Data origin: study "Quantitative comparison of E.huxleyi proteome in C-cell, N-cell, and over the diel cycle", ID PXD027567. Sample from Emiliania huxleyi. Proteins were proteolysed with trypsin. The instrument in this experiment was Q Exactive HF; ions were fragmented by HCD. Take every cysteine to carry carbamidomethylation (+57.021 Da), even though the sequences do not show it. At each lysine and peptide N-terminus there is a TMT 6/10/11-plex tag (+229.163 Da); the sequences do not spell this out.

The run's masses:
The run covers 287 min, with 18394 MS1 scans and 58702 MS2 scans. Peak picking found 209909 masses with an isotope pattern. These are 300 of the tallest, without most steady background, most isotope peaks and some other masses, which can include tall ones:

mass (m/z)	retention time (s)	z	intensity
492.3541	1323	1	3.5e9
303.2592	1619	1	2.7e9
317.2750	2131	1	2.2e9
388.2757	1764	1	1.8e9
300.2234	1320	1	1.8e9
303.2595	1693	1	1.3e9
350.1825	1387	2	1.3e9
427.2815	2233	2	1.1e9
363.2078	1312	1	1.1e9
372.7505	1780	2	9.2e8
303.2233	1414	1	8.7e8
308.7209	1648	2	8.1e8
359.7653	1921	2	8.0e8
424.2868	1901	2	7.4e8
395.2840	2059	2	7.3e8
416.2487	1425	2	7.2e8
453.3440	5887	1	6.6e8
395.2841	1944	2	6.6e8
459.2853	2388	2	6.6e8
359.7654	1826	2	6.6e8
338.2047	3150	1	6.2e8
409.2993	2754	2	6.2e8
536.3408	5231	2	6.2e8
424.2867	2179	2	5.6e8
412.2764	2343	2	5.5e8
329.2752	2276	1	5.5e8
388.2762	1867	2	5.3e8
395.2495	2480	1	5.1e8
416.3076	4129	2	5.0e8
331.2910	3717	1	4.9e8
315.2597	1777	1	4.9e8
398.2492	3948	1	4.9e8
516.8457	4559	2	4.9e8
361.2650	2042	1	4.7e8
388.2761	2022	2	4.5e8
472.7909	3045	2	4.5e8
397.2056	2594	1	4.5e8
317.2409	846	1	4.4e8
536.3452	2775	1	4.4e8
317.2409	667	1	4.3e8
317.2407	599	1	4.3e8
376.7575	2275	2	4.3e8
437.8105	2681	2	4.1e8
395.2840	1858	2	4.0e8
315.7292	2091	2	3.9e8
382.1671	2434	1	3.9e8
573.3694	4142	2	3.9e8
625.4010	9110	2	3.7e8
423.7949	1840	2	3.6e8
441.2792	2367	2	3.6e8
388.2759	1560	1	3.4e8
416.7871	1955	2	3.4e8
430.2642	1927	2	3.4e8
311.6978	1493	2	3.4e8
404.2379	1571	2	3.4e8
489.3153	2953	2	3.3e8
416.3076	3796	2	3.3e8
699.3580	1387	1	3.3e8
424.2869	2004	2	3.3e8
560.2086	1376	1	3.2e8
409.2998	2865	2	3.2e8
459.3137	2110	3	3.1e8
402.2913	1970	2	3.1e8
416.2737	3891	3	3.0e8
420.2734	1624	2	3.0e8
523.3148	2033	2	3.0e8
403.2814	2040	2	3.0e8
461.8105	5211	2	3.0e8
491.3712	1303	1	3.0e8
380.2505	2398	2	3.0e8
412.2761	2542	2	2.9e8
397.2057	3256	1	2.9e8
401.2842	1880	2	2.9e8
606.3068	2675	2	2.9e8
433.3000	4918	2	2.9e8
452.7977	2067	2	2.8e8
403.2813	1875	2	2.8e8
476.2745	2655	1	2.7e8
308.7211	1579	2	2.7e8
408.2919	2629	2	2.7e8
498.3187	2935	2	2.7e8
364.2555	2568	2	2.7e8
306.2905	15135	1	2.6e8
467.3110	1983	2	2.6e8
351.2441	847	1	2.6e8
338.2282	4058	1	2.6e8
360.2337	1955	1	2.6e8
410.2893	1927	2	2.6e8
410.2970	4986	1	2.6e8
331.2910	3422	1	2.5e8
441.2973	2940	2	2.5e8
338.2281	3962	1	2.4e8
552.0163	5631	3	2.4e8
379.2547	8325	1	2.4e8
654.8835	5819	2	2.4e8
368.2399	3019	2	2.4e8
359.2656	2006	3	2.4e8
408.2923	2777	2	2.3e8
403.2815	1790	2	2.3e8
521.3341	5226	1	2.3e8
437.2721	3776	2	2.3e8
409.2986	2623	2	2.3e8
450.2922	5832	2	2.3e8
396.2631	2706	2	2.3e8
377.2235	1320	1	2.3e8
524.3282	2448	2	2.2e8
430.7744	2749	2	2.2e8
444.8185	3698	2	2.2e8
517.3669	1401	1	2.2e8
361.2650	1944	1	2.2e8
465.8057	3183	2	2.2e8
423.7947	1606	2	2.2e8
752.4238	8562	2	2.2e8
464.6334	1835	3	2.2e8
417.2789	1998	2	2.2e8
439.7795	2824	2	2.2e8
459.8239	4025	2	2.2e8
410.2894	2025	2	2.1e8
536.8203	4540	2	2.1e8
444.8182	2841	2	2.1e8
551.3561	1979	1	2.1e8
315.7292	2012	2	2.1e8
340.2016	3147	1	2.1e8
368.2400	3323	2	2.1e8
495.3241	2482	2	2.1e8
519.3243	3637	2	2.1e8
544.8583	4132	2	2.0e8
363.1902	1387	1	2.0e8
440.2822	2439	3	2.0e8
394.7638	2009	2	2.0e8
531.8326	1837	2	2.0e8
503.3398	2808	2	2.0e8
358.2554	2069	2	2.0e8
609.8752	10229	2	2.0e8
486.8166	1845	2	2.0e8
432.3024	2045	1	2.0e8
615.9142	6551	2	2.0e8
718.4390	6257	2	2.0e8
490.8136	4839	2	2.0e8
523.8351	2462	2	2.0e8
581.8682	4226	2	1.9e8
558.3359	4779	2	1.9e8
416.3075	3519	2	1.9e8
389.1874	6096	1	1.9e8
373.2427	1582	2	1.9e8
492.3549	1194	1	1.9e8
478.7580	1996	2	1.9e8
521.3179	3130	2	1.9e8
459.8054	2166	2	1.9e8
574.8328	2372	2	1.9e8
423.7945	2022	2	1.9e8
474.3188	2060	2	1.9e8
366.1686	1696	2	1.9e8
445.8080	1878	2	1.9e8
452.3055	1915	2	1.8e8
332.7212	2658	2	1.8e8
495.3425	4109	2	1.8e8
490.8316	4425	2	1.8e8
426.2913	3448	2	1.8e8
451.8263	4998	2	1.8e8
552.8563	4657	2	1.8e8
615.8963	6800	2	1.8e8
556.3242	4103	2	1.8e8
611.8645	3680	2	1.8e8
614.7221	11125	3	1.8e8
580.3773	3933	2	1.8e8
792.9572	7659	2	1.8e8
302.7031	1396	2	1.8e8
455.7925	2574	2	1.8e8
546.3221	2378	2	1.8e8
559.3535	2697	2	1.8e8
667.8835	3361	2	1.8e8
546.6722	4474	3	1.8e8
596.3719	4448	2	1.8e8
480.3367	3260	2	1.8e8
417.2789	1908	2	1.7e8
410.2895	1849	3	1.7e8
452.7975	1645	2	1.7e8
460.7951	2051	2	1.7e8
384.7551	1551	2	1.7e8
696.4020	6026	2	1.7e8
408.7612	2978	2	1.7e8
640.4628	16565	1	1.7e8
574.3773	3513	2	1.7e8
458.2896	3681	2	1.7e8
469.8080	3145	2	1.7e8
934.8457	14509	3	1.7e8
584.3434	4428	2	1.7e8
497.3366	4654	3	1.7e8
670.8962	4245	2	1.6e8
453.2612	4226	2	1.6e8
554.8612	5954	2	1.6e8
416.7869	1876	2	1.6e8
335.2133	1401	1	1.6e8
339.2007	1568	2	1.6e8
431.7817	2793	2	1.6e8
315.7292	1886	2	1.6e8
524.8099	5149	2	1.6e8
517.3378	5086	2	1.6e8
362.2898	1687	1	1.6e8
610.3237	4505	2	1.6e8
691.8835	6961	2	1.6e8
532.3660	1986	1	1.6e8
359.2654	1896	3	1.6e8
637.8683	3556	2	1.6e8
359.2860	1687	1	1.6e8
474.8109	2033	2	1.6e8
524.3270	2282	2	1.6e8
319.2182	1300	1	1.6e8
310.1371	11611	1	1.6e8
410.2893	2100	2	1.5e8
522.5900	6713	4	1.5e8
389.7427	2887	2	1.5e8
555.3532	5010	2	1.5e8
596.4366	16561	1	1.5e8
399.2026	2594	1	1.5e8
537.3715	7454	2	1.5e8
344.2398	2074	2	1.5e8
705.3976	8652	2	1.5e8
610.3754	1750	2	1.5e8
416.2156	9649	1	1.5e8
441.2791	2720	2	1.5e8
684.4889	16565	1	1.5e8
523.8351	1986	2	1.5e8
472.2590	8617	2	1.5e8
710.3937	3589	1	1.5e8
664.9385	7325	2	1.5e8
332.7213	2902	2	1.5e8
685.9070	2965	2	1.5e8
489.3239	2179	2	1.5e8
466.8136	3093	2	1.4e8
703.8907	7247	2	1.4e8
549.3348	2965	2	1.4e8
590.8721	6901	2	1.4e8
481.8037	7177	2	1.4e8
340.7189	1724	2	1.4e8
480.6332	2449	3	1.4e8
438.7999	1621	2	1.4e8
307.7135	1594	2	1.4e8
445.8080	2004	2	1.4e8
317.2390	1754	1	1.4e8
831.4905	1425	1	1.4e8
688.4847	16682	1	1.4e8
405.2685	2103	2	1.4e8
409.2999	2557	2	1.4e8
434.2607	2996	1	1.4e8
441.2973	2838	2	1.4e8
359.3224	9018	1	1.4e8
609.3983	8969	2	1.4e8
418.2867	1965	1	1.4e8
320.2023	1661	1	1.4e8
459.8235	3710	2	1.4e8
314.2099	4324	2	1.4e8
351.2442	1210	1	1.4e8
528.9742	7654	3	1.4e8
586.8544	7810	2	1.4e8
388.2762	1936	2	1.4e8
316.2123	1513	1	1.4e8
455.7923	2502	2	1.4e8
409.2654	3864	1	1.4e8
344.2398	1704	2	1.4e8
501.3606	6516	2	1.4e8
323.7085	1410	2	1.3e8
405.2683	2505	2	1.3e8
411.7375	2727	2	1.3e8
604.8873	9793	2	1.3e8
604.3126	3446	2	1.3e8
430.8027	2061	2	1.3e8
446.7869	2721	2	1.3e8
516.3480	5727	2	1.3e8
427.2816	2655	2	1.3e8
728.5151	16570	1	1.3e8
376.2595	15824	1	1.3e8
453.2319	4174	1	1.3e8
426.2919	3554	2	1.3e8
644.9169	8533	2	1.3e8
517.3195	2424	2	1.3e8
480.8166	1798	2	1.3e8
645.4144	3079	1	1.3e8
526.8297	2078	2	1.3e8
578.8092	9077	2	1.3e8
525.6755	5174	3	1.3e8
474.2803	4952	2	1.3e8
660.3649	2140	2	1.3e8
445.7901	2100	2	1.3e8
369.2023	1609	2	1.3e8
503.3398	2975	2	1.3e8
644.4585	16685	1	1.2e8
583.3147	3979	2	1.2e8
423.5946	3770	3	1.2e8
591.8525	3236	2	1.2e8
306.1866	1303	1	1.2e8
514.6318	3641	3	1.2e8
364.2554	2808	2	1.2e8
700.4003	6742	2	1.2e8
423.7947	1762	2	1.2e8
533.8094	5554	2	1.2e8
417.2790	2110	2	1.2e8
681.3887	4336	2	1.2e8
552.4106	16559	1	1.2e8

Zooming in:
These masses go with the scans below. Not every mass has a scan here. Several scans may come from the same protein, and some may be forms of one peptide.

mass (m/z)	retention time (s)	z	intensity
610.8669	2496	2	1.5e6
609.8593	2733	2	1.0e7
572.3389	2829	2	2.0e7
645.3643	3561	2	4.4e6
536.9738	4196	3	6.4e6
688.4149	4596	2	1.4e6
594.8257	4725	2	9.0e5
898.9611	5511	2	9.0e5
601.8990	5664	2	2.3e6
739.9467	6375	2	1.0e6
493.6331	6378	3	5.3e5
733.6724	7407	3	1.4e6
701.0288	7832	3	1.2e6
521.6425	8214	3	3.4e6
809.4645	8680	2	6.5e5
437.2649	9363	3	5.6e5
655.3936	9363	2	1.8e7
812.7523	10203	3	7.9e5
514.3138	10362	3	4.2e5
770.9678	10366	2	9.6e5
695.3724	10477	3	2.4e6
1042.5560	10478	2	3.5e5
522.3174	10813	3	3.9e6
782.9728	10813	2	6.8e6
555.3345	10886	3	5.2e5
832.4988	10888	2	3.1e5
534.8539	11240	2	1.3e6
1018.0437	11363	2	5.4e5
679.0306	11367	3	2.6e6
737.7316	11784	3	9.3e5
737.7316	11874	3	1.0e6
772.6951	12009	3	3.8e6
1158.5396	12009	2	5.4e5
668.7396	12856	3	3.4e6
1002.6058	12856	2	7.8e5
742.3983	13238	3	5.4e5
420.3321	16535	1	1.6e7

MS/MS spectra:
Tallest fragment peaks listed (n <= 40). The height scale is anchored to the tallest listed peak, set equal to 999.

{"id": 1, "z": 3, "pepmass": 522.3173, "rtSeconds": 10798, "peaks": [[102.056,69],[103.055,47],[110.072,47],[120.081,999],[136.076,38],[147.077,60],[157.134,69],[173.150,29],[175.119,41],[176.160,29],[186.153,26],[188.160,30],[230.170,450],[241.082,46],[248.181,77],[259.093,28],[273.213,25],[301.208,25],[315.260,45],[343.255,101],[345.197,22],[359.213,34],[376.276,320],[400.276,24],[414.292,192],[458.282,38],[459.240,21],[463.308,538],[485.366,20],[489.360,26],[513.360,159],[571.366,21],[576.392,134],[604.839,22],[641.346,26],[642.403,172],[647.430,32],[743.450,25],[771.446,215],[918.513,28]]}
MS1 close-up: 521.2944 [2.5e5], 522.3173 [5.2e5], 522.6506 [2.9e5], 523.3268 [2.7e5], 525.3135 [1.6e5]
Explained peaks: y1 +K (376.276), y2 +S (463.308), y3 +I (576.392), y4 +A (647.430), b1 +L (343.255), b2 +A (414.292), b3 +V (513.360), b4 +E (642.403), b5 +E (771.446), b6 +F (918.513), a1 (315.260), a3 (485.366), a5 (743.450), EE-H2O internal (241.082), EE internal (259.093), immonium E (102.056), immonium F (120.081), cleaved tag (230.170)
Top candidate: LAVEEFAISK
Conf.: secure, 99%
Other candidates: none

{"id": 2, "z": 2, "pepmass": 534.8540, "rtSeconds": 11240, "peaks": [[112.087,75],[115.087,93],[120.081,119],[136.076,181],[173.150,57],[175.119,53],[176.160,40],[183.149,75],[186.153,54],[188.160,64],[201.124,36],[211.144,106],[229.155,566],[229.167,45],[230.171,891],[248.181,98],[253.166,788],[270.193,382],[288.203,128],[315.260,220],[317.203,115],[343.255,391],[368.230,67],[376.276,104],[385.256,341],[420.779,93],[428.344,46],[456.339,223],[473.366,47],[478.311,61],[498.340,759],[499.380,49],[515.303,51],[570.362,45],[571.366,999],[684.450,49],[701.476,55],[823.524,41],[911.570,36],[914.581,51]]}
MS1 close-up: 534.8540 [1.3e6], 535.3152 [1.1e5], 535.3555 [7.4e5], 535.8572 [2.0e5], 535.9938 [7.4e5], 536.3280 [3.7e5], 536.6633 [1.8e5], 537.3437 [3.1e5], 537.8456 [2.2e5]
Explained peaks: y1 +R (175.119), y3 +LP (385.256), y4 +L (498.340), b1 +L (343.255), b2 +I (456.339), b3 +D (571.366), b4 +L (684.450), y3-NH3 (368.230), a1 (315.260), a2 (428.344), LP-CO internal (183.149), LP internal (211.144), immonium R-NH3 (112.087), cleaved tag (230.171)
Top candidate: LIDLLPR
Conf.: probable, 85%
Other candidates: anything else - outside chance, 15%

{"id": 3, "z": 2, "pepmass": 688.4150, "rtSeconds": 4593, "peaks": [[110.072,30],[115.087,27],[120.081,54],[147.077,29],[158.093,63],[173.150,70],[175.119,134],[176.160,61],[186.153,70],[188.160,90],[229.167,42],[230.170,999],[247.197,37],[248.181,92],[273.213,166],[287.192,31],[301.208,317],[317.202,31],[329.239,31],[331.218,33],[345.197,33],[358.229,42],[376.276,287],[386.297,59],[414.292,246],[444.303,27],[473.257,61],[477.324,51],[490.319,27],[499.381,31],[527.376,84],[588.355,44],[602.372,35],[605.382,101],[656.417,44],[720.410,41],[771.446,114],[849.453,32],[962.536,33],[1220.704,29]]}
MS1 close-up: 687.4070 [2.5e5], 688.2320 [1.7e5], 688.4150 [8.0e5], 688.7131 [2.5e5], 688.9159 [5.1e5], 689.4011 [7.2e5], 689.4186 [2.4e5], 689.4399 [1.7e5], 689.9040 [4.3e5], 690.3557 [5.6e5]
Explained peaks: y1 +K (376.276), y2 +T (477.324), y3 +Q (605.382), y4 +D (720.410), y5 +E (849.453), y6 +I (962.536), b1 +A (301.208), b2 +L (414.292), b3 +I (527.376), b4 +E (656.417), b5 +D (771.446), y3-NH3 (588.355), y6-NH3(2+) (473.257), a1 (273.213), a2 (386.297), a3 (499.381), cleaved tag (230.170)
Top candidate: ALIEDQTK
Conf.: secure, 99%
Other candidates: none

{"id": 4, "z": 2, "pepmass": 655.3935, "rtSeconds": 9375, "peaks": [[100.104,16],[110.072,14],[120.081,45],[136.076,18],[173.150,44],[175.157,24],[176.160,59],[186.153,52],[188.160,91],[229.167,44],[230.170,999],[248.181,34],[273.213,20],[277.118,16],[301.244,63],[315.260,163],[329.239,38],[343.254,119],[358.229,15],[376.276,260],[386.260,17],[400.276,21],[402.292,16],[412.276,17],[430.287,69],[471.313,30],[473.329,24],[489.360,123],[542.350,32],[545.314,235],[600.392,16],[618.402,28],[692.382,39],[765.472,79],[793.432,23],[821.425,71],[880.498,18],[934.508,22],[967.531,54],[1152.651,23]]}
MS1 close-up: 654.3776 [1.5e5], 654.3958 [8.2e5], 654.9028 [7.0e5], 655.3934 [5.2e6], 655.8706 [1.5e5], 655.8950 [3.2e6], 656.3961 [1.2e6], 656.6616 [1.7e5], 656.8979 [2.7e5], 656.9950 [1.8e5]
Explained peaks: y1 +K (376.276), y2 +L (489.360), y3 +E (618.402), y4 +F (765.472), y5 +D (880.498), y6 +S (967.531), b1 +I (343.254), b2 +S (430.287), b3 +D (545.314), b4 +F (692.382), b5 +E (821.425), b6 +L (934.508), y3-H2O (600.392), b2-H2O (412.276), a1 (315.260), a2 (402.292), a5 (793.432), FE internal (277.118), immonium F (120.081), cleaved tag (230.170)
Top candidate: ISDFELK
Conf.: secure, 99%
Other candidates: none

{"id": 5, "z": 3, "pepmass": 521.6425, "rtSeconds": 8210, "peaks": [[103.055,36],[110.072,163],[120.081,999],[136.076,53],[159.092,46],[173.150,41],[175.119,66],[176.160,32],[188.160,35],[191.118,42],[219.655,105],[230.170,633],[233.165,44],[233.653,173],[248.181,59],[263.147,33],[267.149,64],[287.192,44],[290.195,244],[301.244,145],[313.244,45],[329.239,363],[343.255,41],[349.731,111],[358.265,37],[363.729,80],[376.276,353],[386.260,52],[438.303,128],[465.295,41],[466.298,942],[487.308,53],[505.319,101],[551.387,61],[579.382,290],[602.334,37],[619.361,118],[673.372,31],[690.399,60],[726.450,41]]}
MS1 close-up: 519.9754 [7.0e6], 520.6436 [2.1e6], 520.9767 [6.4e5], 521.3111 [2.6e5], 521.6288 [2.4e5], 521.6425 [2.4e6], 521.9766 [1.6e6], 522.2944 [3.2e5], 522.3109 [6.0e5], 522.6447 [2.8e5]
Explained peaks: y1 +K (376.276), y2 +E (505.319), y3 +N (619.361), y4 +A (690.399), b1 +V (329.239), b2 +H (466.298), b2(2+) (233.653), b3 +L (579.382), b3(2+) (290.195), b4 +F (726.450), b4(2+) (363.729), y1-H2O (358.265), y2-H2O (487.308), y3-NH3 (602.334), y4-NH3 (673.372), a1 (301.244), a2 (438.303), a3 (551.387), immonium H (110.072), immonium F (120.081), cleaved tag (230.170)
Top candidate: VHLFFANEK
Conf.: secure, 99%
Other candidates: none

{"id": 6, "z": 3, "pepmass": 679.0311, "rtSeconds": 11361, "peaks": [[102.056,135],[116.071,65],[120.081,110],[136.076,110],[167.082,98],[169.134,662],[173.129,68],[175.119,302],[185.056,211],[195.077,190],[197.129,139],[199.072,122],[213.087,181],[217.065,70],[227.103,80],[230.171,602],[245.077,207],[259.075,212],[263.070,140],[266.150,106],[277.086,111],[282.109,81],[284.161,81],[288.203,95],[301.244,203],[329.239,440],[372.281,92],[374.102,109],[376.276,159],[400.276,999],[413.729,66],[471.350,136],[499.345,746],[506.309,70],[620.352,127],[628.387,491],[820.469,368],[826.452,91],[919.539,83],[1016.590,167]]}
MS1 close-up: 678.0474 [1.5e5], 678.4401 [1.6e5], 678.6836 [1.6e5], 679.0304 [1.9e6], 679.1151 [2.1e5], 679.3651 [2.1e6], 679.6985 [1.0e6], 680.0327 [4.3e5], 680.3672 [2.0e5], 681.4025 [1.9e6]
Explained peaks: y1 +R (175.119), y2 +L (288.203), y4 +FA (506.309), y5 +N (620.352), y7 +SL (820.469), y8 +V (919.539), y9 +P (1016.590), b1 +V (329.239), b2 +A (400.276), b3 +V (499.345), b4 +E (628.387), b6-CH4SO (826.452), a1 (301.244), a2 (372.281), a3 (471.350), PV-CO internal (169.134), PV internal (197.129), EP internal (227.103), DE internal (245.077), EM[Oxidation]-H2O internal (259.075), M[Oxidation]D internal (263.070), PVS-H2O internal (266.150), EM[Oxidation] internal (277.086), PVS internal (284.161), immonium E (102.056), immonium F (120.081), cleaved tag (230.171)
Top candidate: VAVEM[Oxidation]DEPVSLNFALR
Conf.: secure, 99%
Other candidates: none

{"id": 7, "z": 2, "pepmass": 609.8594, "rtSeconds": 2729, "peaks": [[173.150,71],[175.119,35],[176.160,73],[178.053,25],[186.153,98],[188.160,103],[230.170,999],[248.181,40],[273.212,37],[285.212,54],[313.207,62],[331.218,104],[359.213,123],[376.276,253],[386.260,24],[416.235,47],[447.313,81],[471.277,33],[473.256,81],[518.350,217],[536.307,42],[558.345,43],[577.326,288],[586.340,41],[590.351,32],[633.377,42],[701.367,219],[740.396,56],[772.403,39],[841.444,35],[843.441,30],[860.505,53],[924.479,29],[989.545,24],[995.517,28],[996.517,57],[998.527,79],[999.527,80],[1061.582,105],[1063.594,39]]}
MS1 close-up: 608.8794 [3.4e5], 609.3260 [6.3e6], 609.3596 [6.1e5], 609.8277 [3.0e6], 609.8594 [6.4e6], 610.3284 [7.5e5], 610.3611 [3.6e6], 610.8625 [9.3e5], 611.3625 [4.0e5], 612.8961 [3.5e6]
Explained peaks: y1 +K (376.276), y2 +A (447.313), y3 +A (518.350), y4 +D (633.377), y7 +GGL (860.505), b1 +E (359.213), b2 +G (416.235), b3 +G (473.256), b4 +L (586.340), b5 +D (701.367), b6 +A (772.403), b7 +A (843.441), a1 (331.218), a4 (558.345), cleaved tag (230.170)
Top candidate: EGGLDAAK
Conf.: secure, 99%
Other candidates: none

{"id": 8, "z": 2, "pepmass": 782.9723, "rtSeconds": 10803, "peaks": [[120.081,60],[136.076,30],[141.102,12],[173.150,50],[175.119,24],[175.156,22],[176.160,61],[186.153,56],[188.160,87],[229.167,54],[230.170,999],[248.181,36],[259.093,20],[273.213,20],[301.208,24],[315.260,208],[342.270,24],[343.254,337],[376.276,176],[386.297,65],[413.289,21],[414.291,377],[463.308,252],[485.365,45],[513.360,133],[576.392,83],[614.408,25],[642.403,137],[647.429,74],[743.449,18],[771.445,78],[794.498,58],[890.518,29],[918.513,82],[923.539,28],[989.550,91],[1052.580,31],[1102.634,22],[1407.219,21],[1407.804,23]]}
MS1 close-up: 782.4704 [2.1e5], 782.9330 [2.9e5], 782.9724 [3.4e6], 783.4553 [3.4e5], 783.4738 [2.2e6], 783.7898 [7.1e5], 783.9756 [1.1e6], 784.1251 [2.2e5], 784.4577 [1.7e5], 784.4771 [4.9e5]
The same neutral mass as scan 1, at another charge and at about the same time. Shared peaks include scan 1's b3, b4, b5, b6, y1, y2, y3 and y4.
Explained peaks: y1 +K (376.276), y2 +S (463.308), y3 +I (576.392), y4 +A (647.429), y5 +F (794.498), y6 +E (923.539), y7 +E (1052.580), b1 +L (343.254), b2 +A (414.291), b3 +V (513.360), b4 +E (642.403), b5 +E (771.445), b6 +F (918.513), b7 +A (989.550), b8 +I (1102.634), a1 (315.260), a2 (386.297), a3 (485.365), a4 (614.408), a5 (743.449), a6 (890.518), EE internal (259.093), immonium F (120.081), cleaved tag (230.170)
Top candidate: LAVEEFAISK
Conf.: secure, 99%
Other candidates: none

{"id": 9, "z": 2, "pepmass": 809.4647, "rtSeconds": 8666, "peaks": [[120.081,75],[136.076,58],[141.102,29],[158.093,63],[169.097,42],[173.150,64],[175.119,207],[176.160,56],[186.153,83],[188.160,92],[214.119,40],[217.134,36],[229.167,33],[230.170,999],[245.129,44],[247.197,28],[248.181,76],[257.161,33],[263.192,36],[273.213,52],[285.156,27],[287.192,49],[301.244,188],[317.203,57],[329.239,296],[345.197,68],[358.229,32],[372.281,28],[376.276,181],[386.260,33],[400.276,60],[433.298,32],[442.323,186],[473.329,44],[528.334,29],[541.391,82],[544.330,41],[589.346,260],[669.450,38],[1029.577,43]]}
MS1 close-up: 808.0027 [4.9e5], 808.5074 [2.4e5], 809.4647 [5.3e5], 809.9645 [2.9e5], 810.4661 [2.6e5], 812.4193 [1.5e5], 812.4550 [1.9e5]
Explained peaks: y1 +R (175.119), y5 (589.346), b1 +V (329.239), b2 +L (442.323), b3 +V (541.391), b4 +Q (669.450), b8 (1029.577), y1-NH3 (158.093), y2-NH3 (257.161), a1 (301.244), VQG internal (285.156), immonium F (120.081), cleaved tag (230.170)
Top candidate: VLVQGTSDAPFVR
Conf.: probable, 85%
Other candidates: anything else - outside chance, 15%

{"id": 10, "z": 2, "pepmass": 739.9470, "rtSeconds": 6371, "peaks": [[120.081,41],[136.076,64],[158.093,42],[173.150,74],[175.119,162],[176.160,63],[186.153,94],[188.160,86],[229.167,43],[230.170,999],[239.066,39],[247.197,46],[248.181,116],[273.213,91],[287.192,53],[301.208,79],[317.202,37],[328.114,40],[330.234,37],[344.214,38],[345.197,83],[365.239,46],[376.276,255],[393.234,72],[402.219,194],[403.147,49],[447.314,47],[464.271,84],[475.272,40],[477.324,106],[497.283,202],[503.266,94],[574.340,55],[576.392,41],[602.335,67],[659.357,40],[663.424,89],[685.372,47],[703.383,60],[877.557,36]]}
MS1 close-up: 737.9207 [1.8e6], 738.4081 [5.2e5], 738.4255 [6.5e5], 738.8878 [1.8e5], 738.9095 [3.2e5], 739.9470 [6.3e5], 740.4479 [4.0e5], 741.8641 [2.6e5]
Explained peaks: y1 +K (376.276), y2 +T (477.324), y3 +V (576.392), y4 +S (663.424), y6 +TI (877.557), b1 +G (287.192), b2 +D (402.219), b3 +T (503.266), b4 +V (602.335), b5 +T (703.383), b5-H2O (685.372), a3 (475.272), a4 (574.340), cleaved tag (230.170)
Top candidate: GDTVTISVTK
Conf.: secure, 99%
Other candidates: none

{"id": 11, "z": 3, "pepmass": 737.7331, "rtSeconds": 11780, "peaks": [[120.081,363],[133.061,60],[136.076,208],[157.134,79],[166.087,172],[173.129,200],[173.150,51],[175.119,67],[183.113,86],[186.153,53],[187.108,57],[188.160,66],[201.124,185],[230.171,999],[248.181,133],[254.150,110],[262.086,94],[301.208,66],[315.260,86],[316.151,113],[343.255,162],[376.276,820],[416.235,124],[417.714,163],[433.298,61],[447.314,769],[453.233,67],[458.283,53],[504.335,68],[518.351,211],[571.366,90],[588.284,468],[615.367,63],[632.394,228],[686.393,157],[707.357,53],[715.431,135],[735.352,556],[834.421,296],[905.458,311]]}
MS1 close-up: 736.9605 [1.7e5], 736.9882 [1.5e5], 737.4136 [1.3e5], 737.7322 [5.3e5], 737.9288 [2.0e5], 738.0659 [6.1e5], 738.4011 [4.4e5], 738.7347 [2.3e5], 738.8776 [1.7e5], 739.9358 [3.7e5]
Explained peaks: y1 +K (376.276), y2 +A (447.314), y3 +A (518.351), y4 +N (632.394), b1 +A (301.208), b2 +D (416.235), b4 +GD (588.284), b5 +F (735.352), b6 +V (834.421), b7 +A (905.458), y4-NH3 (615.367), y5-CH4SO (715.431), a5 (707.357), IS-CO internal (173.129), IS-H2O internal (183.113), IS internal (201.124), M[Oxidation]N internal (262.086), SLD internal (316.151), immonium F (120.081), cleaved tag (230.171)
Top candidate: ADGDFVAISLDVM[Oxidation]NAAK
Conf.: secure, 99%
Other candidates: none

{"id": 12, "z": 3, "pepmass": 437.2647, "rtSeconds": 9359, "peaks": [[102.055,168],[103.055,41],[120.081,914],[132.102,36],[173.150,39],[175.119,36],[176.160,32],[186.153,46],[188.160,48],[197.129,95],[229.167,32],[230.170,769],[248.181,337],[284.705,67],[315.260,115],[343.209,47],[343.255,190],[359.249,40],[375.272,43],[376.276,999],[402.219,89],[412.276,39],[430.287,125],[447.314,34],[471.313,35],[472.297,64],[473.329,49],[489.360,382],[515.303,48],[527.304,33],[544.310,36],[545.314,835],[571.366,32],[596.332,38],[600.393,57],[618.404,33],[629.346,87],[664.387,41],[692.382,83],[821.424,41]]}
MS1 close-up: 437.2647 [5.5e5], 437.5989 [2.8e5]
Same neutral mass as scan 4, in a different charge state and at about the same time. Recurring here: scan 4's b1, b2, b3, b4, b5, y1, y2 and y3.
Explained peaks: y1 +K (376.276), y2 +L (489.360), y3 +E (618.404), b1 +I (343.255), b2 +S (430.287), b3 +D (545.314), b4 +F (692.382), b5 +E (821.424), y1-NH3 (359.249), y3-H2O (600.393), b2-H2O (412.276), b3-H2O (527.304), a1 (315.260), a4 (664.387), immonium E (102.055), immonium F (120.081), cleaved tag (230.170)
Top candidate: ISDFELK
Conf.: secure, 99%
Other candidates: none

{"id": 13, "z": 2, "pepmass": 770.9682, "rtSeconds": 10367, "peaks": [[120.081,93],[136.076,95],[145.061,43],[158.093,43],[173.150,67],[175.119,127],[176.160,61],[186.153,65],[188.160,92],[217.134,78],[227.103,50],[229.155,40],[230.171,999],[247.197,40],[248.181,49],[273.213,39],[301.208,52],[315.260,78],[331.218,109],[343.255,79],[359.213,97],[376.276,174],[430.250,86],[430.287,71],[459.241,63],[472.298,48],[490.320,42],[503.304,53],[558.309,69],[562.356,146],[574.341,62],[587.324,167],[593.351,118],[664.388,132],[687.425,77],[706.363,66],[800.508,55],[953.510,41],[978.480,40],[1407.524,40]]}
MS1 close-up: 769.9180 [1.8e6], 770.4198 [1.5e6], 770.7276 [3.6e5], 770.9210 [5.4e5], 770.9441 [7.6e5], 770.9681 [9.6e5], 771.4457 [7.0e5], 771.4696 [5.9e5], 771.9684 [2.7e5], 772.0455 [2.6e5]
Explained peaks: y1 +R (175.119), b1 +T (331.218), b3 +TA (503.304), b4 +A (574.341), b5 +L (687.425), b6 +L (800.508), y1-NH3 (158.093), cleaved tag (230.171)
Top candidate: TTAALLLPENLR
Conf.: probable, 90%
Other candidates: none

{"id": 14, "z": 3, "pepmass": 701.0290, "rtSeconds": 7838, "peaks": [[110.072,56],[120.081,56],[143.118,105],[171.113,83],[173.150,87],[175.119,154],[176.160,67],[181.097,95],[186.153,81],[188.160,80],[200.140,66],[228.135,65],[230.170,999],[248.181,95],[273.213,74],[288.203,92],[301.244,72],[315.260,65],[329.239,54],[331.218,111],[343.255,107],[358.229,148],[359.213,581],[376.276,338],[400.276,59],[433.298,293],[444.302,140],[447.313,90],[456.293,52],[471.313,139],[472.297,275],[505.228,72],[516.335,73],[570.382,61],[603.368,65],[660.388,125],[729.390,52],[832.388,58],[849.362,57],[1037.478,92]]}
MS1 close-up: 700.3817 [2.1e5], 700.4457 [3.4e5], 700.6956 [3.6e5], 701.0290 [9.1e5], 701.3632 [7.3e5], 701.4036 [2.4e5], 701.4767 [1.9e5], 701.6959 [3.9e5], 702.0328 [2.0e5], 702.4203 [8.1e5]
Explained peaks: y1 +K (376.276), y2 +G (433.298), b2 +CD (505.228), b8 (1037.478), y3-CH4SO (516.335), y4-CH4SO (603.368), y5-CH4SO (660.388), b6-H2O (849.362), cleaved tag (230.170)
Top candidate: CDSSTSLGINLGSM[Oxidation]GK
Conf.: probable, 90%
Other candidates: none

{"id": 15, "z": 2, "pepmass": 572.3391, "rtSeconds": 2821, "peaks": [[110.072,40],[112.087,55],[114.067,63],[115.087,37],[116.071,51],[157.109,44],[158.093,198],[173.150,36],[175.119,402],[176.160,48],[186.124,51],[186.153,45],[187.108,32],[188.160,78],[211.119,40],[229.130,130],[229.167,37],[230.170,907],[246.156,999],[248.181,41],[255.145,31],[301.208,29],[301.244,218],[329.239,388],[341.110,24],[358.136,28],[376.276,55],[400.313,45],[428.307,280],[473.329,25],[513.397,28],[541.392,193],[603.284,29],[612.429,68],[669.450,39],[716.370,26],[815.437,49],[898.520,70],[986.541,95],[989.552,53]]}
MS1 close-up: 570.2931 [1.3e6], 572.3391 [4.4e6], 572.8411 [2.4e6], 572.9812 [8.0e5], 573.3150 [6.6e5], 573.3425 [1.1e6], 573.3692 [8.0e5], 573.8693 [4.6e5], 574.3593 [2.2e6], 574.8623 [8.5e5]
Explained peaks: y1 +R (175.119), y2 +A (246.156), y6 (603.284), y7 +L (716.370), y8 +V (815.437), b1 +V (329.239), b2 +V (428.307), b3 +L (541.392), b4 +A (612.429), b5 +G (669.450), b7 +ND (898.520), y1-H2O (157.109), y1-NH3 (158.093), y2-NH3 (229.130), a1 (301.244), a2 (400.313), a3 (513.397), AGND internal (358.136), immonium R-NH3 (112.087), cleaved tag (230.170)
Top candidate: VVLAGNDAR
Conf.: secure, 99%
Other candidates: none

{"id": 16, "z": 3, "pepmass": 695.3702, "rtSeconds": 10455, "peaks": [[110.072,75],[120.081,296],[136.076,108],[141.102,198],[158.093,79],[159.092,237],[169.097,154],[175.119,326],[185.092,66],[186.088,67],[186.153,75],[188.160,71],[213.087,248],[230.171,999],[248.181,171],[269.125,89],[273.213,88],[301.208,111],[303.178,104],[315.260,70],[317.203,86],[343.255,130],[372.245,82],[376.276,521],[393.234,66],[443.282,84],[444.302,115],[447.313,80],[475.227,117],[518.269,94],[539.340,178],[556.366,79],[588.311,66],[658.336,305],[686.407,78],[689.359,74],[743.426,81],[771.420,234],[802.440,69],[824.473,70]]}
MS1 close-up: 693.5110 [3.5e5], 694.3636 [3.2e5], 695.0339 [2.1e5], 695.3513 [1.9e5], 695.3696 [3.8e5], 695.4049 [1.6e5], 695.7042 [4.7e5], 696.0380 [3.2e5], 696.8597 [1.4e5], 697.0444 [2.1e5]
Explained peaks: y1 +K (376.276), y2 +Y (539.340), y3 +F (686.407), b6 (658.336), b7 +L (771.420), a7 (743.426), prec-H2O(3+) (689.359), immonium F (120.081), immonium Y (136.076), cleaved tag (230.171)
Top candidate: GAEGGGLLAPACDFYK
Conf.: probable, 85%
Other candidates: anything else - outside chance, 15%

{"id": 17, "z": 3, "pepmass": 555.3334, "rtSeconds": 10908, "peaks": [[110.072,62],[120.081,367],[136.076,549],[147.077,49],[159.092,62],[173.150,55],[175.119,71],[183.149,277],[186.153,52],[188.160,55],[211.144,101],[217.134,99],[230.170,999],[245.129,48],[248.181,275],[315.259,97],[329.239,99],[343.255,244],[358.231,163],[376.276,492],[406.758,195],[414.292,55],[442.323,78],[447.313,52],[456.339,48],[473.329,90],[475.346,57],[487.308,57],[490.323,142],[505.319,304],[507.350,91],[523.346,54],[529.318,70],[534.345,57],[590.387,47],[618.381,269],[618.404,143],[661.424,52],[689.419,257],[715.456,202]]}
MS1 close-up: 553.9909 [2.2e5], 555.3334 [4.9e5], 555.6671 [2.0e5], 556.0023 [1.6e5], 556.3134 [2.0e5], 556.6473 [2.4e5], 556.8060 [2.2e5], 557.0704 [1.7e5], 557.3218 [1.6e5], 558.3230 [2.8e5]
Explained peaks: y1 +K (376.276), y2 +E (505.319), y3 +L (618.404), y4 +P (715.456), y4(2+) (358.231), y5(2+) +P (406.758), b1 +L (343.255), b2 +F (490.323), b3 +Q (618.381), b4 +A (689.419), y2-H2O (487.308), a1 (315.259), a3 (590.387), a4 (661.424), PL-CO internal (183.149), PL internal (211.144), immonium F (120.081), immonium Y (136.076), cleaved tag (230.170)
Top candidate: LFQAYPPLEK
Conf.: secure, 99%
Other candidates: none

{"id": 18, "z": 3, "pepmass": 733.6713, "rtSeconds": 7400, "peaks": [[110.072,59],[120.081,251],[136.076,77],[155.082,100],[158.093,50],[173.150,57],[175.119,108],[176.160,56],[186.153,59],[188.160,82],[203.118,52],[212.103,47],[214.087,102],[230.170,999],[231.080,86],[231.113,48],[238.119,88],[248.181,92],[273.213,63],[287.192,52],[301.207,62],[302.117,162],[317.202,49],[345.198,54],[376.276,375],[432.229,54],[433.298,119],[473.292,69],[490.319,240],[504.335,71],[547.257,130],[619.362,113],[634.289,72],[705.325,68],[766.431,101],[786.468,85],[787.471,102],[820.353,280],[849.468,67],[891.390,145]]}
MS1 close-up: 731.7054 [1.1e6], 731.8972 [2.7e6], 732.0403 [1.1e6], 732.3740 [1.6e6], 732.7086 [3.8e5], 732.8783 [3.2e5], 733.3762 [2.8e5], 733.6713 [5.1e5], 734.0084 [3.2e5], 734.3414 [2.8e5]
Explained peaks: y1 +K (376.276), y2 +N (490.319), y3 +E (619.362), y4 +F (766.431), b1 +S (317.202), b2 +D (432.229), b3 +D (547.257), b4 +S (634.289), b5 +A (705.325), b6 +D (820.353), b7 +A (891.390), y2-NH3 (473.292), y5-CH4SO (849.468), immonium F (120.081), cleaved tag (230.170)
Top candidate: SDDSADAM[Oxidation]TFM[Oxidation]FENK
Conf.: secure, 99%
Other candidates: none

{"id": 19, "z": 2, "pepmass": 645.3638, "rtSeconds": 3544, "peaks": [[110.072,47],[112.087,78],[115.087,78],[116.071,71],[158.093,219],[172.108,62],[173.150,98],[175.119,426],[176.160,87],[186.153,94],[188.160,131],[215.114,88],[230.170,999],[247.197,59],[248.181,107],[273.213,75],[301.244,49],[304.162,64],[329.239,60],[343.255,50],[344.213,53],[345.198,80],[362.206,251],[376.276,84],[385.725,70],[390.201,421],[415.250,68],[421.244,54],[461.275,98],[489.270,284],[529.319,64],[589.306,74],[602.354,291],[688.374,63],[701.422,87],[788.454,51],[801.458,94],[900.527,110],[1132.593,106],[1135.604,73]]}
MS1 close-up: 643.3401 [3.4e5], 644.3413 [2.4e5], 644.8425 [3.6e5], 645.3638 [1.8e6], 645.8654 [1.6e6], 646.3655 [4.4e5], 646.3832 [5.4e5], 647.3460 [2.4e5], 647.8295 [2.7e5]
Explained peaks: y1 +R (175.119), y7 (589.306), y8 +V (688.374), y9 +I (801.458), y10 +V (900.527), b1 +C (390.201), b2 +V (489.270), b3 +I (602.354), b4 +V (701.422), b5 +S (788.454), y1-NH3 (158.093), y2-NH3 (215.114), a1 (362.206), a2 (461.275), immonium R-NH3 (112.087), cleaved tag (230.170)
Top candidate: CVIVSAAGAGR
Conf.: secure, 99%
Other candidates: none

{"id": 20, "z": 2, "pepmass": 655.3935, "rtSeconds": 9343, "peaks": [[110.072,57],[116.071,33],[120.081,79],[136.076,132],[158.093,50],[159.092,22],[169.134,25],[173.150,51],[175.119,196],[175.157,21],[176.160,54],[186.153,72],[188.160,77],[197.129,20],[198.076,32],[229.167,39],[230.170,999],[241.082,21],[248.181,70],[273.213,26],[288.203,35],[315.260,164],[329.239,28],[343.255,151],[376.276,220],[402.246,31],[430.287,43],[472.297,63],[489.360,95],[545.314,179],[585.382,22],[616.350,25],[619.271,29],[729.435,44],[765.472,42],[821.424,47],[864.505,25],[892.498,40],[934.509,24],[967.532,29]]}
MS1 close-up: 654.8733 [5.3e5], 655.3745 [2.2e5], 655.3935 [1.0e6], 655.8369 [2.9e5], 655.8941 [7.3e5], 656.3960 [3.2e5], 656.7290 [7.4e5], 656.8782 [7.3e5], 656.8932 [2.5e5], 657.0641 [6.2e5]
The same precursor as scan 4. Recurring here: scan 4's b2, b3, b5, b6, y1, y2, y4 and y6.
Explained peaks: y1 +K (376.276), y2 +L (489.360), y4 +FE (765.472), y6 +SD (967.532), b1 +I (343.255), b2 +S (430.287), b3 +D (545.314), b5 +FE (821.424), b6 +L (934.509), a1 (315.260), immonium F (120.081), cleaved tag (230.170)
Top candidate: ISDFELK
Conf.: secure, 98%
Other candidates: none

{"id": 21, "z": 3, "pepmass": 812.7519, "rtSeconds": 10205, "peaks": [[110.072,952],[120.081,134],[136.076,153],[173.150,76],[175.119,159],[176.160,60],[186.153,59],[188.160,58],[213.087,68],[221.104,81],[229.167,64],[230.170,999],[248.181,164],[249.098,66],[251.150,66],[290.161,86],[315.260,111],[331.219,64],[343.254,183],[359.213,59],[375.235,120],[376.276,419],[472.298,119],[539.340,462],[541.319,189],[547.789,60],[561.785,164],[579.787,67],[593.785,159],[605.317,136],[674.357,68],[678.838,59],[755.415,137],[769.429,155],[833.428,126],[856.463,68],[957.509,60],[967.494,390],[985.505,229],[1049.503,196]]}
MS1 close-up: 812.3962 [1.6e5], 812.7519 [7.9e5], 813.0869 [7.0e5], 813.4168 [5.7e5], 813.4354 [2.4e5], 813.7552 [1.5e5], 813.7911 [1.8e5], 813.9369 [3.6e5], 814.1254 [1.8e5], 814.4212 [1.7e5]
Explained peaks: y1 +K (376.276), y2 +Y (539.340), y4 +TD (755.415), y6 +PD (967.494), b1 +L (343.254), b3 +M[Oxidation]D (605.317), b5 +ID (833.428), b7 +SE (1049.503), b8(2+) +H (593.785), b10(2+) +LG (678.838), b3-CH4SO (541.319), b5-CH4SO (769.429), b6-CH4SO (856.463), b7-CH4SO (985.505), a1 (315.260), PD internal (213.087), HL internal (251.150), immonium H (110.072), immonium Y (136.076), cleaved tag (230.170)
Top candidate: LM[Oxidation]DIDSEHLGIPDTDYK
Conf.: secure, 99%
Other candidates: none

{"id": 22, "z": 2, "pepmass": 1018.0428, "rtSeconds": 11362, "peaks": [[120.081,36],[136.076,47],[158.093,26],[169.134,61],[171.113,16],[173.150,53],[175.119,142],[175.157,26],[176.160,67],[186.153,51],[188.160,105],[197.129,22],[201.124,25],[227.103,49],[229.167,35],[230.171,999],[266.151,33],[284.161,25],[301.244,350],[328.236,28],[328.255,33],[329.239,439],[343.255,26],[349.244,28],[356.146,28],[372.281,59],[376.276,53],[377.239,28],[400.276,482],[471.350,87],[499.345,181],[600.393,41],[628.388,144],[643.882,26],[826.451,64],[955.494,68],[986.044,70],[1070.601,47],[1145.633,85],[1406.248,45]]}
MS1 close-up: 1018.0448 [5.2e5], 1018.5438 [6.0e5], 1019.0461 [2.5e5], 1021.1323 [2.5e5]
The same neutral mass as scan 6, at another charge and at about the same time. Recurring here: scan 6's b1, b2, b3, b4 and y1.
Explained peaks: y1 +R (175.119), y10 (1145.633), b1 +V (329.239), b2 +A (400.276), b3 +V (499.345), b4 +E (628.388), y1-NH3 (158.093), b6-CH4SO (826.451), b7-CH4SO (955.494), a1 (301.244), a2 (372.281), a3 (471.350), a4 (600.393), prec-CH4SO(2+) (986.044), PV-CO internal (169.134), AV internal (171.113), PV internal (197.129), SL internal (201.124), EP internal (227.103), PVS-H2O internal (266.151), PVS internal (284.161), immonium F (120.081), cleaved tag (230.171)
Top candidate: VAVEM[Oxidation]DEPVSLNFALR
Conf.: probable, 90%
Other candidates: none

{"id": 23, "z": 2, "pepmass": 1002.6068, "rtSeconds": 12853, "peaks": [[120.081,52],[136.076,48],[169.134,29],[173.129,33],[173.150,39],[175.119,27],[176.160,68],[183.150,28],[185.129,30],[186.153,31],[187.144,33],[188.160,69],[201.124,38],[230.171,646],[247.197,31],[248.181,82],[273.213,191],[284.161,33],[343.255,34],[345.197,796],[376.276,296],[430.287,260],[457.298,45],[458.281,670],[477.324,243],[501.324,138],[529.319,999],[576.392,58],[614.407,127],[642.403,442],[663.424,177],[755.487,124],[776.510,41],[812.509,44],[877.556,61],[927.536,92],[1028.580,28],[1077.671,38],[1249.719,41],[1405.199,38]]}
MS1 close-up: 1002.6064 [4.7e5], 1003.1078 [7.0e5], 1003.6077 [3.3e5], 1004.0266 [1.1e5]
Against scan 10, the neutral mass is about 525.32 Da heavier. Shared peaks include that scan's y1, y2, y3, y4 and y6. Shifted by that mass: scan 10's b1 to 812.509 (b6 here), b2 to 927.536 (b7 here), b3 to 1028.580 (b8 here).
Explained peaks: y1 +K (376.276), y2 +T (477.324), y3 +V (576.392), y4 +S (663.424), y5 +I (776.510), y6 +T (877.556), y8 +TV (1077.671), y10 +GD (1249.719), b1 +D (345.197), b2 +L (458.281), b3 +A (529.319), b4 +I (642.403), b5 +L (755.487), b6 +G (812.509), b7 +D (927.536), b8 +T (1028.580), a2 (430.287), a3 (501.324), a4 (614.407), TV-CO internal (173.129), LA internal (185.129), TV internal (201.124), cleaved tag (230.171)
Top candidate: DLAILGDTVTISVTK
Conf.: secure, 99%
Other candidates: none

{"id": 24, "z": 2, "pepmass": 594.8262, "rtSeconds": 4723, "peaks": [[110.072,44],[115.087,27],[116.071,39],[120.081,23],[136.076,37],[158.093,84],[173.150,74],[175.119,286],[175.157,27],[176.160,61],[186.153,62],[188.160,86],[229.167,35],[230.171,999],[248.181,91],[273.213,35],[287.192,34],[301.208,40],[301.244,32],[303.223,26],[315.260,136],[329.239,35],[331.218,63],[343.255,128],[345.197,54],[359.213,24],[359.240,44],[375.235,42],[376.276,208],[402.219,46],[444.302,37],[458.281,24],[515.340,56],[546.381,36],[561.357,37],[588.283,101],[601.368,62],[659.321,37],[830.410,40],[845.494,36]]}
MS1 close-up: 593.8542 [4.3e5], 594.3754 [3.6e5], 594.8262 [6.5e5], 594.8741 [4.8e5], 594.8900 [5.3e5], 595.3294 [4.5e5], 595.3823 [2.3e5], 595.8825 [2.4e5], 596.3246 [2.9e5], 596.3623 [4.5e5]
Explained peaks: y1 +R (175.119), y3 +AL (359.240), y5 +LE (601.368), b1 +G (287.192), b2 +D (402.219), b4 +AD (588.283), b6 +LE (830.410), y1-NH3 (158.093), cleaved tag (230.171)
Top candidate: GDADLEALR
Conf.: secure, 99%
Other candidates: none

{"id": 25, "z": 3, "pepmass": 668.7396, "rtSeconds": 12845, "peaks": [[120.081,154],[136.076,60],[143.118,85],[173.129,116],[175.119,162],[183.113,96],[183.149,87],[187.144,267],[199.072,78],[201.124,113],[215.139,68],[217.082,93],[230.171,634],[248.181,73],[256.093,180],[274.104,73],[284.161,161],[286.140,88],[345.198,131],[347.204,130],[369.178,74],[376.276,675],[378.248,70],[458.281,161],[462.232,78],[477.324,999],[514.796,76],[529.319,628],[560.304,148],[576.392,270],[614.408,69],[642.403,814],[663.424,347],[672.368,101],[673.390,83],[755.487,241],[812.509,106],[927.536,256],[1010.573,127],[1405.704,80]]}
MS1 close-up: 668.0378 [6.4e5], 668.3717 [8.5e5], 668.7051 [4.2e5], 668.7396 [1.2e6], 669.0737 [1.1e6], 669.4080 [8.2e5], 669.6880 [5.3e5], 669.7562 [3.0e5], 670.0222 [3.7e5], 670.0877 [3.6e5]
Same neutral mass as scan 23, in a different charge state and at about the same time. Recurring here: scan 23's b4, b5, b6, b7, y1, y2, y3 and y4.
Explained peaks: y1 +K (376.276), y2 +T (477.324), y3 +V (576.392), y4 +S (663.424), b1 +D (345.198), b2 +L (458.281), b3 +A (529.319), b4 +I (642.403), b5 +L (755.487), b6 +G (812.509), b7 +D (927.536), y11-NH3(2+) (673.390), b8-H2O (1010.573), a4 (614.408), TV-CO internal (173.129), TV-H2O internal (183.113), TI-CO internal (187.144), DT-H2O internal (199.072), TV internal (201.124), TI internal (215.139), DT internal (217.082), GDT-H2O internal (256.093), GDT internal (274.104), LGD internal (286.140), cleaved tag (230.171)
Top candidate: DLAILGDTVTISVTK
Conf.: secure, 99%
Other candidates: none

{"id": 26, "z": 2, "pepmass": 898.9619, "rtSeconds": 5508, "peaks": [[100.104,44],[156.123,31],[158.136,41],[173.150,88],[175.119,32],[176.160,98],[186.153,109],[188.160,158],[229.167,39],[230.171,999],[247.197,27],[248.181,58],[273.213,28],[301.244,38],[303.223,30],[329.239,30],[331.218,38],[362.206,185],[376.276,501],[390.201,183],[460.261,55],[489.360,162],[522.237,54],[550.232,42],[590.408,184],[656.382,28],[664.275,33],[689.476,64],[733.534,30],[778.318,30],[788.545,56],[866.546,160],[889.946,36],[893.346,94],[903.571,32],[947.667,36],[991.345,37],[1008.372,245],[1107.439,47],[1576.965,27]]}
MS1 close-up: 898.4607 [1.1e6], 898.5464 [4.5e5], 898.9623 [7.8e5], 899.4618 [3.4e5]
Explained peaks: y1 +K (376.276), y2 +L (489.360), y3 +T (590.408), y4 +V (689.476), y5 +V (788.545), y6 +D (903.571), b1 +C (390.201), b2 +C (550.232), b3 +N (664.275), b4 +N (778.318), b5 +D (893.346), b6 +D (1008.372), b7 +V (1107.439), b6-NH3 (991.345), a1 (362.206), a2 (522.237), prec-NH3(2+) (889.946), cleaved tag (230.171)
Top candidate: CCNNDDVVTLK picked at isotope +1
Conf.: secure, 99%
Other candidates: none

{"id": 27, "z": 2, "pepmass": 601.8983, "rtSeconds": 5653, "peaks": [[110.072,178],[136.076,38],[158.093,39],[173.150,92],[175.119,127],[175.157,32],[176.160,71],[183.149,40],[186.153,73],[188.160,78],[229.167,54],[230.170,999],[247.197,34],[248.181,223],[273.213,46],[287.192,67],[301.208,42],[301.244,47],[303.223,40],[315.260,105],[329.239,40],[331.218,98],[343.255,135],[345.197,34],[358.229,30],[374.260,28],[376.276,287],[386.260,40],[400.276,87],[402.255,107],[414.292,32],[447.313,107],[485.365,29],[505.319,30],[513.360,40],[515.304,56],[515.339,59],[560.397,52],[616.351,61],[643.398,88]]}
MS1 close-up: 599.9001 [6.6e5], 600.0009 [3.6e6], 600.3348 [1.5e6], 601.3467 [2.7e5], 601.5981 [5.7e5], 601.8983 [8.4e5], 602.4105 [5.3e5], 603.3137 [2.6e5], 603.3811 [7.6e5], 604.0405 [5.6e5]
Explained peaks: y1 +K (376.276), y2 +A (447.313), y3 +L (560.397), b1 +T (331.218), b2 +A (402.255), b3 +L (515.339), b4 +Q (643.398), a1 (303.223), a2 (374.260), cleaved tag (230.170)
Top candidate: TALQLAK
Conf.: uncertain, 40%
Other candidates: TALQIAK - uncertain, 40%; anything else - outside chance, 20%

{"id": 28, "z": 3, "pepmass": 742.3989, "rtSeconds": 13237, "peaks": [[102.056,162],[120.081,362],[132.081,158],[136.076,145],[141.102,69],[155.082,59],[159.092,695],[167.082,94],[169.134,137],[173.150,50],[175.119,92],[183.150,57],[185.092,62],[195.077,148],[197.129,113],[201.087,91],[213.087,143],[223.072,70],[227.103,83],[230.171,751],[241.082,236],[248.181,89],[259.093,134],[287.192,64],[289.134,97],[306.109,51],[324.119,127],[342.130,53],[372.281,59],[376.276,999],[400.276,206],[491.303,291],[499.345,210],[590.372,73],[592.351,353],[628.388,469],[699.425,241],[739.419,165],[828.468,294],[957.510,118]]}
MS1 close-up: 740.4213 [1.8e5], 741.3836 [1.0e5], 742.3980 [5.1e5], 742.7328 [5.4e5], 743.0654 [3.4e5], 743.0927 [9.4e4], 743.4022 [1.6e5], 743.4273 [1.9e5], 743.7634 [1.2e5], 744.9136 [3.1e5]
Explained peaks: y1 +K (376.276), y2 +D (491.303), y3 +T (592.351), y4 +F (739.419), b1 +G (287.192), b2 +L (400.276), b3 +V (499.345), b4 +E (628.388), b5 +A (699.425), b6 +E (828.468), b7 +E (957.510), a2 (372.281), EA internal (201.087), EE-H2O internal (241.082), EE internal (259.093), immonium E (102.056), immonium F (120.081), immonium W (159.092), cleaved tag (230.171)
Top candidate: GLVEAEEETLWFTDK
Conf.: secure, 99%
Other candidates: none

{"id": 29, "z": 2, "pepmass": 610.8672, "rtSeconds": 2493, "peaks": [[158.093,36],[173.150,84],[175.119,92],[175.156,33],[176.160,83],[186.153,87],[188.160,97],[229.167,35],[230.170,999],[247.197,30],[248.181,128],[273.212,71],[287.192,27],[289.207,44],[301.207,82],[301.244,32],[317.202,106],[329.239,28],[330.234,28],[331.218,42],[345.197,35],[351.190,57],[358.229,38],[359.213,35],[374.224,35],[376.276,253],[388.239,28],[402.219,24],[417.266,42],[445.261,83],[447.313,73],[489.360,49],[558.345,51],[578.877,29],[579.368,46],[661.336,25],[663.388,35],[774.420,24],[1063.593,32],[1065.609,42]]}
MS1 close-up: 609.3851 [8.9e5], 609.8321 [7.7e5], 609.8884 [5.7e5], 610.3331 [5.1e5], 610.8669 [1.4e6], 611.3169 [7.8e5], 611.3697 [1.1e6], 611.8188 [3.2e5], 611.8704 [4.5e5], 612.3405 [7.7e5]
Explained peaks: y1 +K (376.276), y2 +A (447.313), y4 +SE (663.388), b1 +S (317.202), b2 +G (374.224), b3 +A (445.261), b4 +L (558.345), b6 +SE (774.420), a1 (289.207), a3 (417.266), cleaved tag (230.170)
Top candidate: SGALSEAK
Conf.: probable, 85%
Other candidates: anything else - outside chance, 15%

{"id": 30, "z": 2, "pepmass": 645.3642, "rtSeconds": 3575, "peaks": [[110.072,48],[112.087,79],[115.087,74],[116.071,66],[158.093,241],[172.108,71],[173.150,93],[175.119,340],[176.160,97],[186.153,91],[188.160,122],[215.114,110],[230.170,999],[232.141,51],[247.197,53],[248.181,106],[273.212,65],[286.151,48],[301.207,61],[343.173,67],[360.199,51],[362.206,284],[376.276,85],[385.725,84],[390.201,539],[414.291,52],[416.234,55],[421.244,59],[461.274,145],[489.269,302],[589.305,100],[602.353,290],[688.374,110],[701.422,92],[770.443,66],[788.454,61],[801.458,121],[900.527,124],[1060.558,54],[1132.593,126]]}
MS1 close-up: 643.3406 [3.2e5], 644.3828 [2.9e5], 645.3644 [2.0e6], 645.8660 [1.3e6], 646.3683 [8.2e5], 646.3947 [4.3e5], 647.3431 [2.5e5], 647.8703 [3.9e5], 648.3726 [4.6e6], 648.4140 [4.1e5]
The same precursor as scan 19. Shared peaks include scan 19's b3, b4, b5, y1, y7, y8, y9 and y10.
Explained peaks: y1 +R (175.119), y2 +G (232.141), y4 +GA (360.199), y7 +SAA (589.305), y8 +V (688.374), y9 +I (801.458), y10 +V (900.527), b1 +C (390.201), b2 +V (489.269), b3 +I (602.353), b4 +V (701.422), b5 +S (788.454), y1-NH3 (158.093), y2-NH3 (215.114), y3-NH3 (286.151), y4-NH3 (343.173), b5-H2O (770.443), a1 (362.206), a2 (461.274), immonium R-NH3 (112.087), cleaved tag (230.170)
Top candidate: CVIVSAAGAGR
Conf.: secure, 99%
Other candidates: none

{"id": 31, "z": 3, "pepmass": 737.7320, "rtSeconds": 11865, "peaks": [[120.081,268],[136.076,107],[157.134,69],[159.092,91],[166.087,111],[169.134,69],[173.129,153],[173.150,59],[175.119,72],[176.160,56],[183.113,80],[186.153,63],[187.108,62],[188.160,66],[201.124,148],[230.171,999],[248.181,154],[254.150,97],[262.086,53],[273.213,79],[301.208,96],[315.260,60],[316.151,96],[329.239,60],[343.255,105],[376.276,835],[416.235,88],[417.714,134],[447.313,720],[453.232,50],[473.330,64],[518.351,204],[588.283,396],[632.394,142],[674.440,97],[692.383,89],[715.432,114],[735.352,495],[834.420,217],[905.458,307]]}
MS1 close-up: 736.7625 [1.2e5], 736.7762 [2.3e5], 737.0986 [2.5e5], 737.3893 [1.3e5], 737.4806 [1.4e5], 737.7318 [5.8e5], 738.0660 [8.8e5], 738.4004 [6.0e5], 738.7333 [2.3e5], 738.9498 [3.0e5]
The same precursor as scan 11. Recurring here: scan 11's b4, b5, b6, b7, y1, y2, y3 and y4.
Explained peaks: y1 +K (376.276), y2 +A (447.313), y3 +A (518.351), y4 +N (632.394), b1 +A (301.208), b2 +D (416.235), b4 +GD (588.283), b5 +F (735.352), b6 +V (834.420), b7 +A (905.458), y5-CH4SO (715.432), a1 (273.213), IS-CO internal (173.129), IS-H2O internal (183.113), IS internal (201.124), M[Oxidation]N internal (262.086), SLD internal (316.151), immonium F (120.081), cleaved tag (230.171)
Top candidate: ADGDFVAISLDVM[Oxidation]NAAK
Conf.: secure, 99%
Other candidates: none

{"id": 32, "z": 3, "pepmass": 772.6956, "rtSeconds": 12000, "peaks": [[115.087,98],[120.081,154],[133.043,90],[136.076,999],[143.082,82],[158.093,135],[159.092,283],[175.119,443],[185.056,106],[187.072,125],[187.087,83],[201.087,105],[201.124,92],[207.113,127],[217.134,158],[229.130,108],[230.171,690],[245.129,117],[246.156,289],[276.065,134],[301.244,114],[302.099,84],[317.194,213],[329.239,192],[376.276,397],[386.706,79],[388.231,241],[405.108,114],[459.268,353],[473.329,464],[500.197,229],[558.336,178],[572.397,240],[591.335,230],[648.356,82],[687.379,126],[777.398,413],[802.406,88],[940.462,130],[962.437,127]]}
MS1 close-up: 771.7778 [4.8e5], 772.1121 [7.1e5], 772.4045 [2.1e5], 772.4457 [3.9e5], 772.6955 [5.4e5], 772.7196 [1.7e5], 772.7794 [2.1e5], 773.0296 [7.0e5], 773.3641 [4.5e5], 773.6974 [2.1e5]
Explained peaks: y1 +R (175.119), y2 +A (246.156), y3 +A (317.194), y4 +A (388.231), y5 +A (459.268), y6 +V (558.336), y7 +E (687.379), y8 +D (802.406), y9 +C (962.437), b1 +V (329.239), b3 +FD (591.335), b4 +G (648.356), b5 +E (777.398), b6 +Y (940.462), y1-NH3 (158.093), y2-NH3 (229.130), a1 (301.244), AA-CO internal (115.087), AA internal (143.082), GE internal (187.072), CD internal (276.065), DGE internal (302.099), CDE internal (405.108), immonium F (120.081), immonium C(cam) (133.043), immonium Y (136.076), cleaved tag (230.171)
Top candidate: VFDGEYADDICDEVAAAAR
Conf.: secure, 99%
Other candidates: none

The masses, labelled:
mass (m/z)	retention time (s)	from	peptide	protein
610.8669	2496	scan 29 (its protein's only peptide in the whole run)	SGALSEAK	PUA domain-containing protein (A0A7S3WNS7) (rests on one peptide)
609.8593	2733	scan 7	EGGLDAAK	Glucosamine/galactosamine-6-phosphate isomerase domain-containing protein (A0A7S3TI07)
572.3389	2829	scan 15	VVLAGNDAR	Glucosamine/galactosamine-6-phosphate isomerase domain-containing protein (A0A7S3TI07)
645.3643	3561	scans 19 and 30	CVIVSAAGAGR	Glucosamine/galactosamine-6-phosphate isomerase domain-containing protein (A0A7S3TI07)
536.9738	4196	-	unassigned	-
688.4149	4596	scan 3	ALIEDQTK	SEC24A
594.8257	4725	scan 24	GDADLEALR	RING-type E3 ubiquitin transferase (A0A7S3T0E6)
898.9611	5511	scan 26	CCNNDDVVTLK picked at isotope +1	DNA sliding clamp PCNA (R1F7D1)
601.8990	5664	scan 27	TALQLAK (only a guess)	RING-type E3 ubiquitin transferase (A0A7S3T0E6), if the peptide is right
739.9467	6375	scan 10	GDTVTISVTK	DNA sliding clamp PCNA (R1F7D1)
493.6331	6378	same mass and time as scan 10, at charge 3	GDTVTISVTK	DNA sliding clamp PCNA (R1F7D1)
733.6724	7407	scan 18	SDDSADAM[Oxidation]TFM[Oxidation]FENK	DNA sliding clamp PCNA (R1F7D1)
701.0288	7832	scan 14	CDSSTSLGINLGSM[Oxidation]GK	DNA sliding clamp PCNA (R1F7D1)
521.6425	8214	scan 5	VHLFFANEK	Glucosamine/galactosamine-6-phosphate isomerase domain-containing protein (A0A7S3TI07)
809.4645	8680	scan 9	VLVQGTSDAPFVR	SEC24A
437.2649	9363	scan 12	ISDFELK	DNA sliding clamp PCNA (R1F7D1)
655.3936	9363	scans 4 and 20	ISDFELK	DNA sliding clamp PCNA (R1F7D1)
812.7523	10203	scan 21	LM[Oxidation]DIDSEHLGIPDTDYK	DNA sliding clamp PCNA (R1F7D1)
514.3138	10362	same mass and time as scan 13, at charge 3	TTAALLLPENLR	SEC24A
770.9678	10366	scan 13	TTAALLLPENLR	SEC24A
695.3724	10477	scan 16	GAEGGGLLAPACDFYK	SEC24A
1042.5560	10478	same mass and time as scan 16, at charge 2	GAEGGGLLAPACDFYK	SEC24A
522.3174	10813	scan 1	LAVEEFAISK	Glucosamine/galactosamine-6-phosphate isomerase domain-containing protein (A0A7S3TI07)
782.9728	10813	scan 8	LAVEEFAISK	Glucosamine/galactosamine-6-phosphate isomerase domain-containing protein (A0A7S3TI07)
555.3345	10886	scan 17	LFQAYPPLEK	SEC24A
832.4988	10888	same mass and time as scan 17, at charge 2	LFQAYPPLEK	SEC24A
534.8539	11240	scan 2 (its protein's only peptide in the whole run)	LIDLLPR	RING-type domain-containing protein (A0A7S3RMG6) (rests on one peptide)
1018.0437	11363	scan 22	VAVEM[Oxidation]DEPVSLNFALR	DNA sliding clamp PCNA (R1F7D1)
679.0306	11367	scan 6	VAVEM[Oxidation]DEPVSLNFALR	DNA sliding clamp PCNA (R1F7D1)
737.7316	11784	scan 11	ADGDFVAISLDVM[Oxidation]NAAK	Glucosamine/galactosamine-6-phosphate isomerase domain-containing protein (A0A7S3TI07)
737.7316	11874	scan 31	ADGDFVAISLDVM[Oxidation]NAAK	Glucosamine/galactosamine-6-phosphate isomerase domain-containing protein (A0A7S3TI07)
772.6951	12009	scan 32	VFDGEYADDICDEVAAAAR	Glucosamine/galactosamine-6-phosphate isomerase domain-containing protein (A0A7S3TI07)
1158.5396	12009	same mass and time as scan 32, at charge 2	VFDGEYADDICDEVAAAAR	Glucosamine/galactosamine-6-phosphate isomerase domain-containing protein (A0A7S3TI07)
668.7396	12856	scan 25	DLAILGDTVTISVTK	DNA sliding clamp PCNA (R1F7D1)
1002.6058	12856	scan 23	DLAILGDTVTISVTK	DNA sliding clamp PCNA (R1F7D1)
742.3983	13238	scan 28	GLVEAEEETLWFTDK	Glucosamine/galactosamine-6-phosphate isomerase domain-containing protein (A0A7S3TI07)
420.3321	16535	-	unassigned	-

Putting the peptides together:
- Scans 1, 5, 7, 8, 11, 15, 19, 28, 30, 31 and 32: 8 peptides of Glucosamine/galactosamine-6-phosphate isomerase domain-containing protein (EHUX00137_LOCUS38008, A0A7S3TI07). These scans cover residues 32-41, 48-66, 101-109, 117-124, 198-234 and 254-268 of its 289 residues.
- Scans 3, 9, 13, 16 and 17: 5 peptides of Secretory protein 24A (SEC24A, R1F9V3). These scans cover residues 530-545, 812-823, 872-881 and 990-1010 of its 1030 residues.
- Scans 4, 6, 10, 12, 14, 18, 20, 21, 22, 23, 25 and 26: 8 peptides of DNA sliding clamp PCNA (EMIHUDRAFT_456826, R1F7D1). These scans cover residues 62-77, 81-106, 111-134, 150-164 and 196-211 of its 350 residues.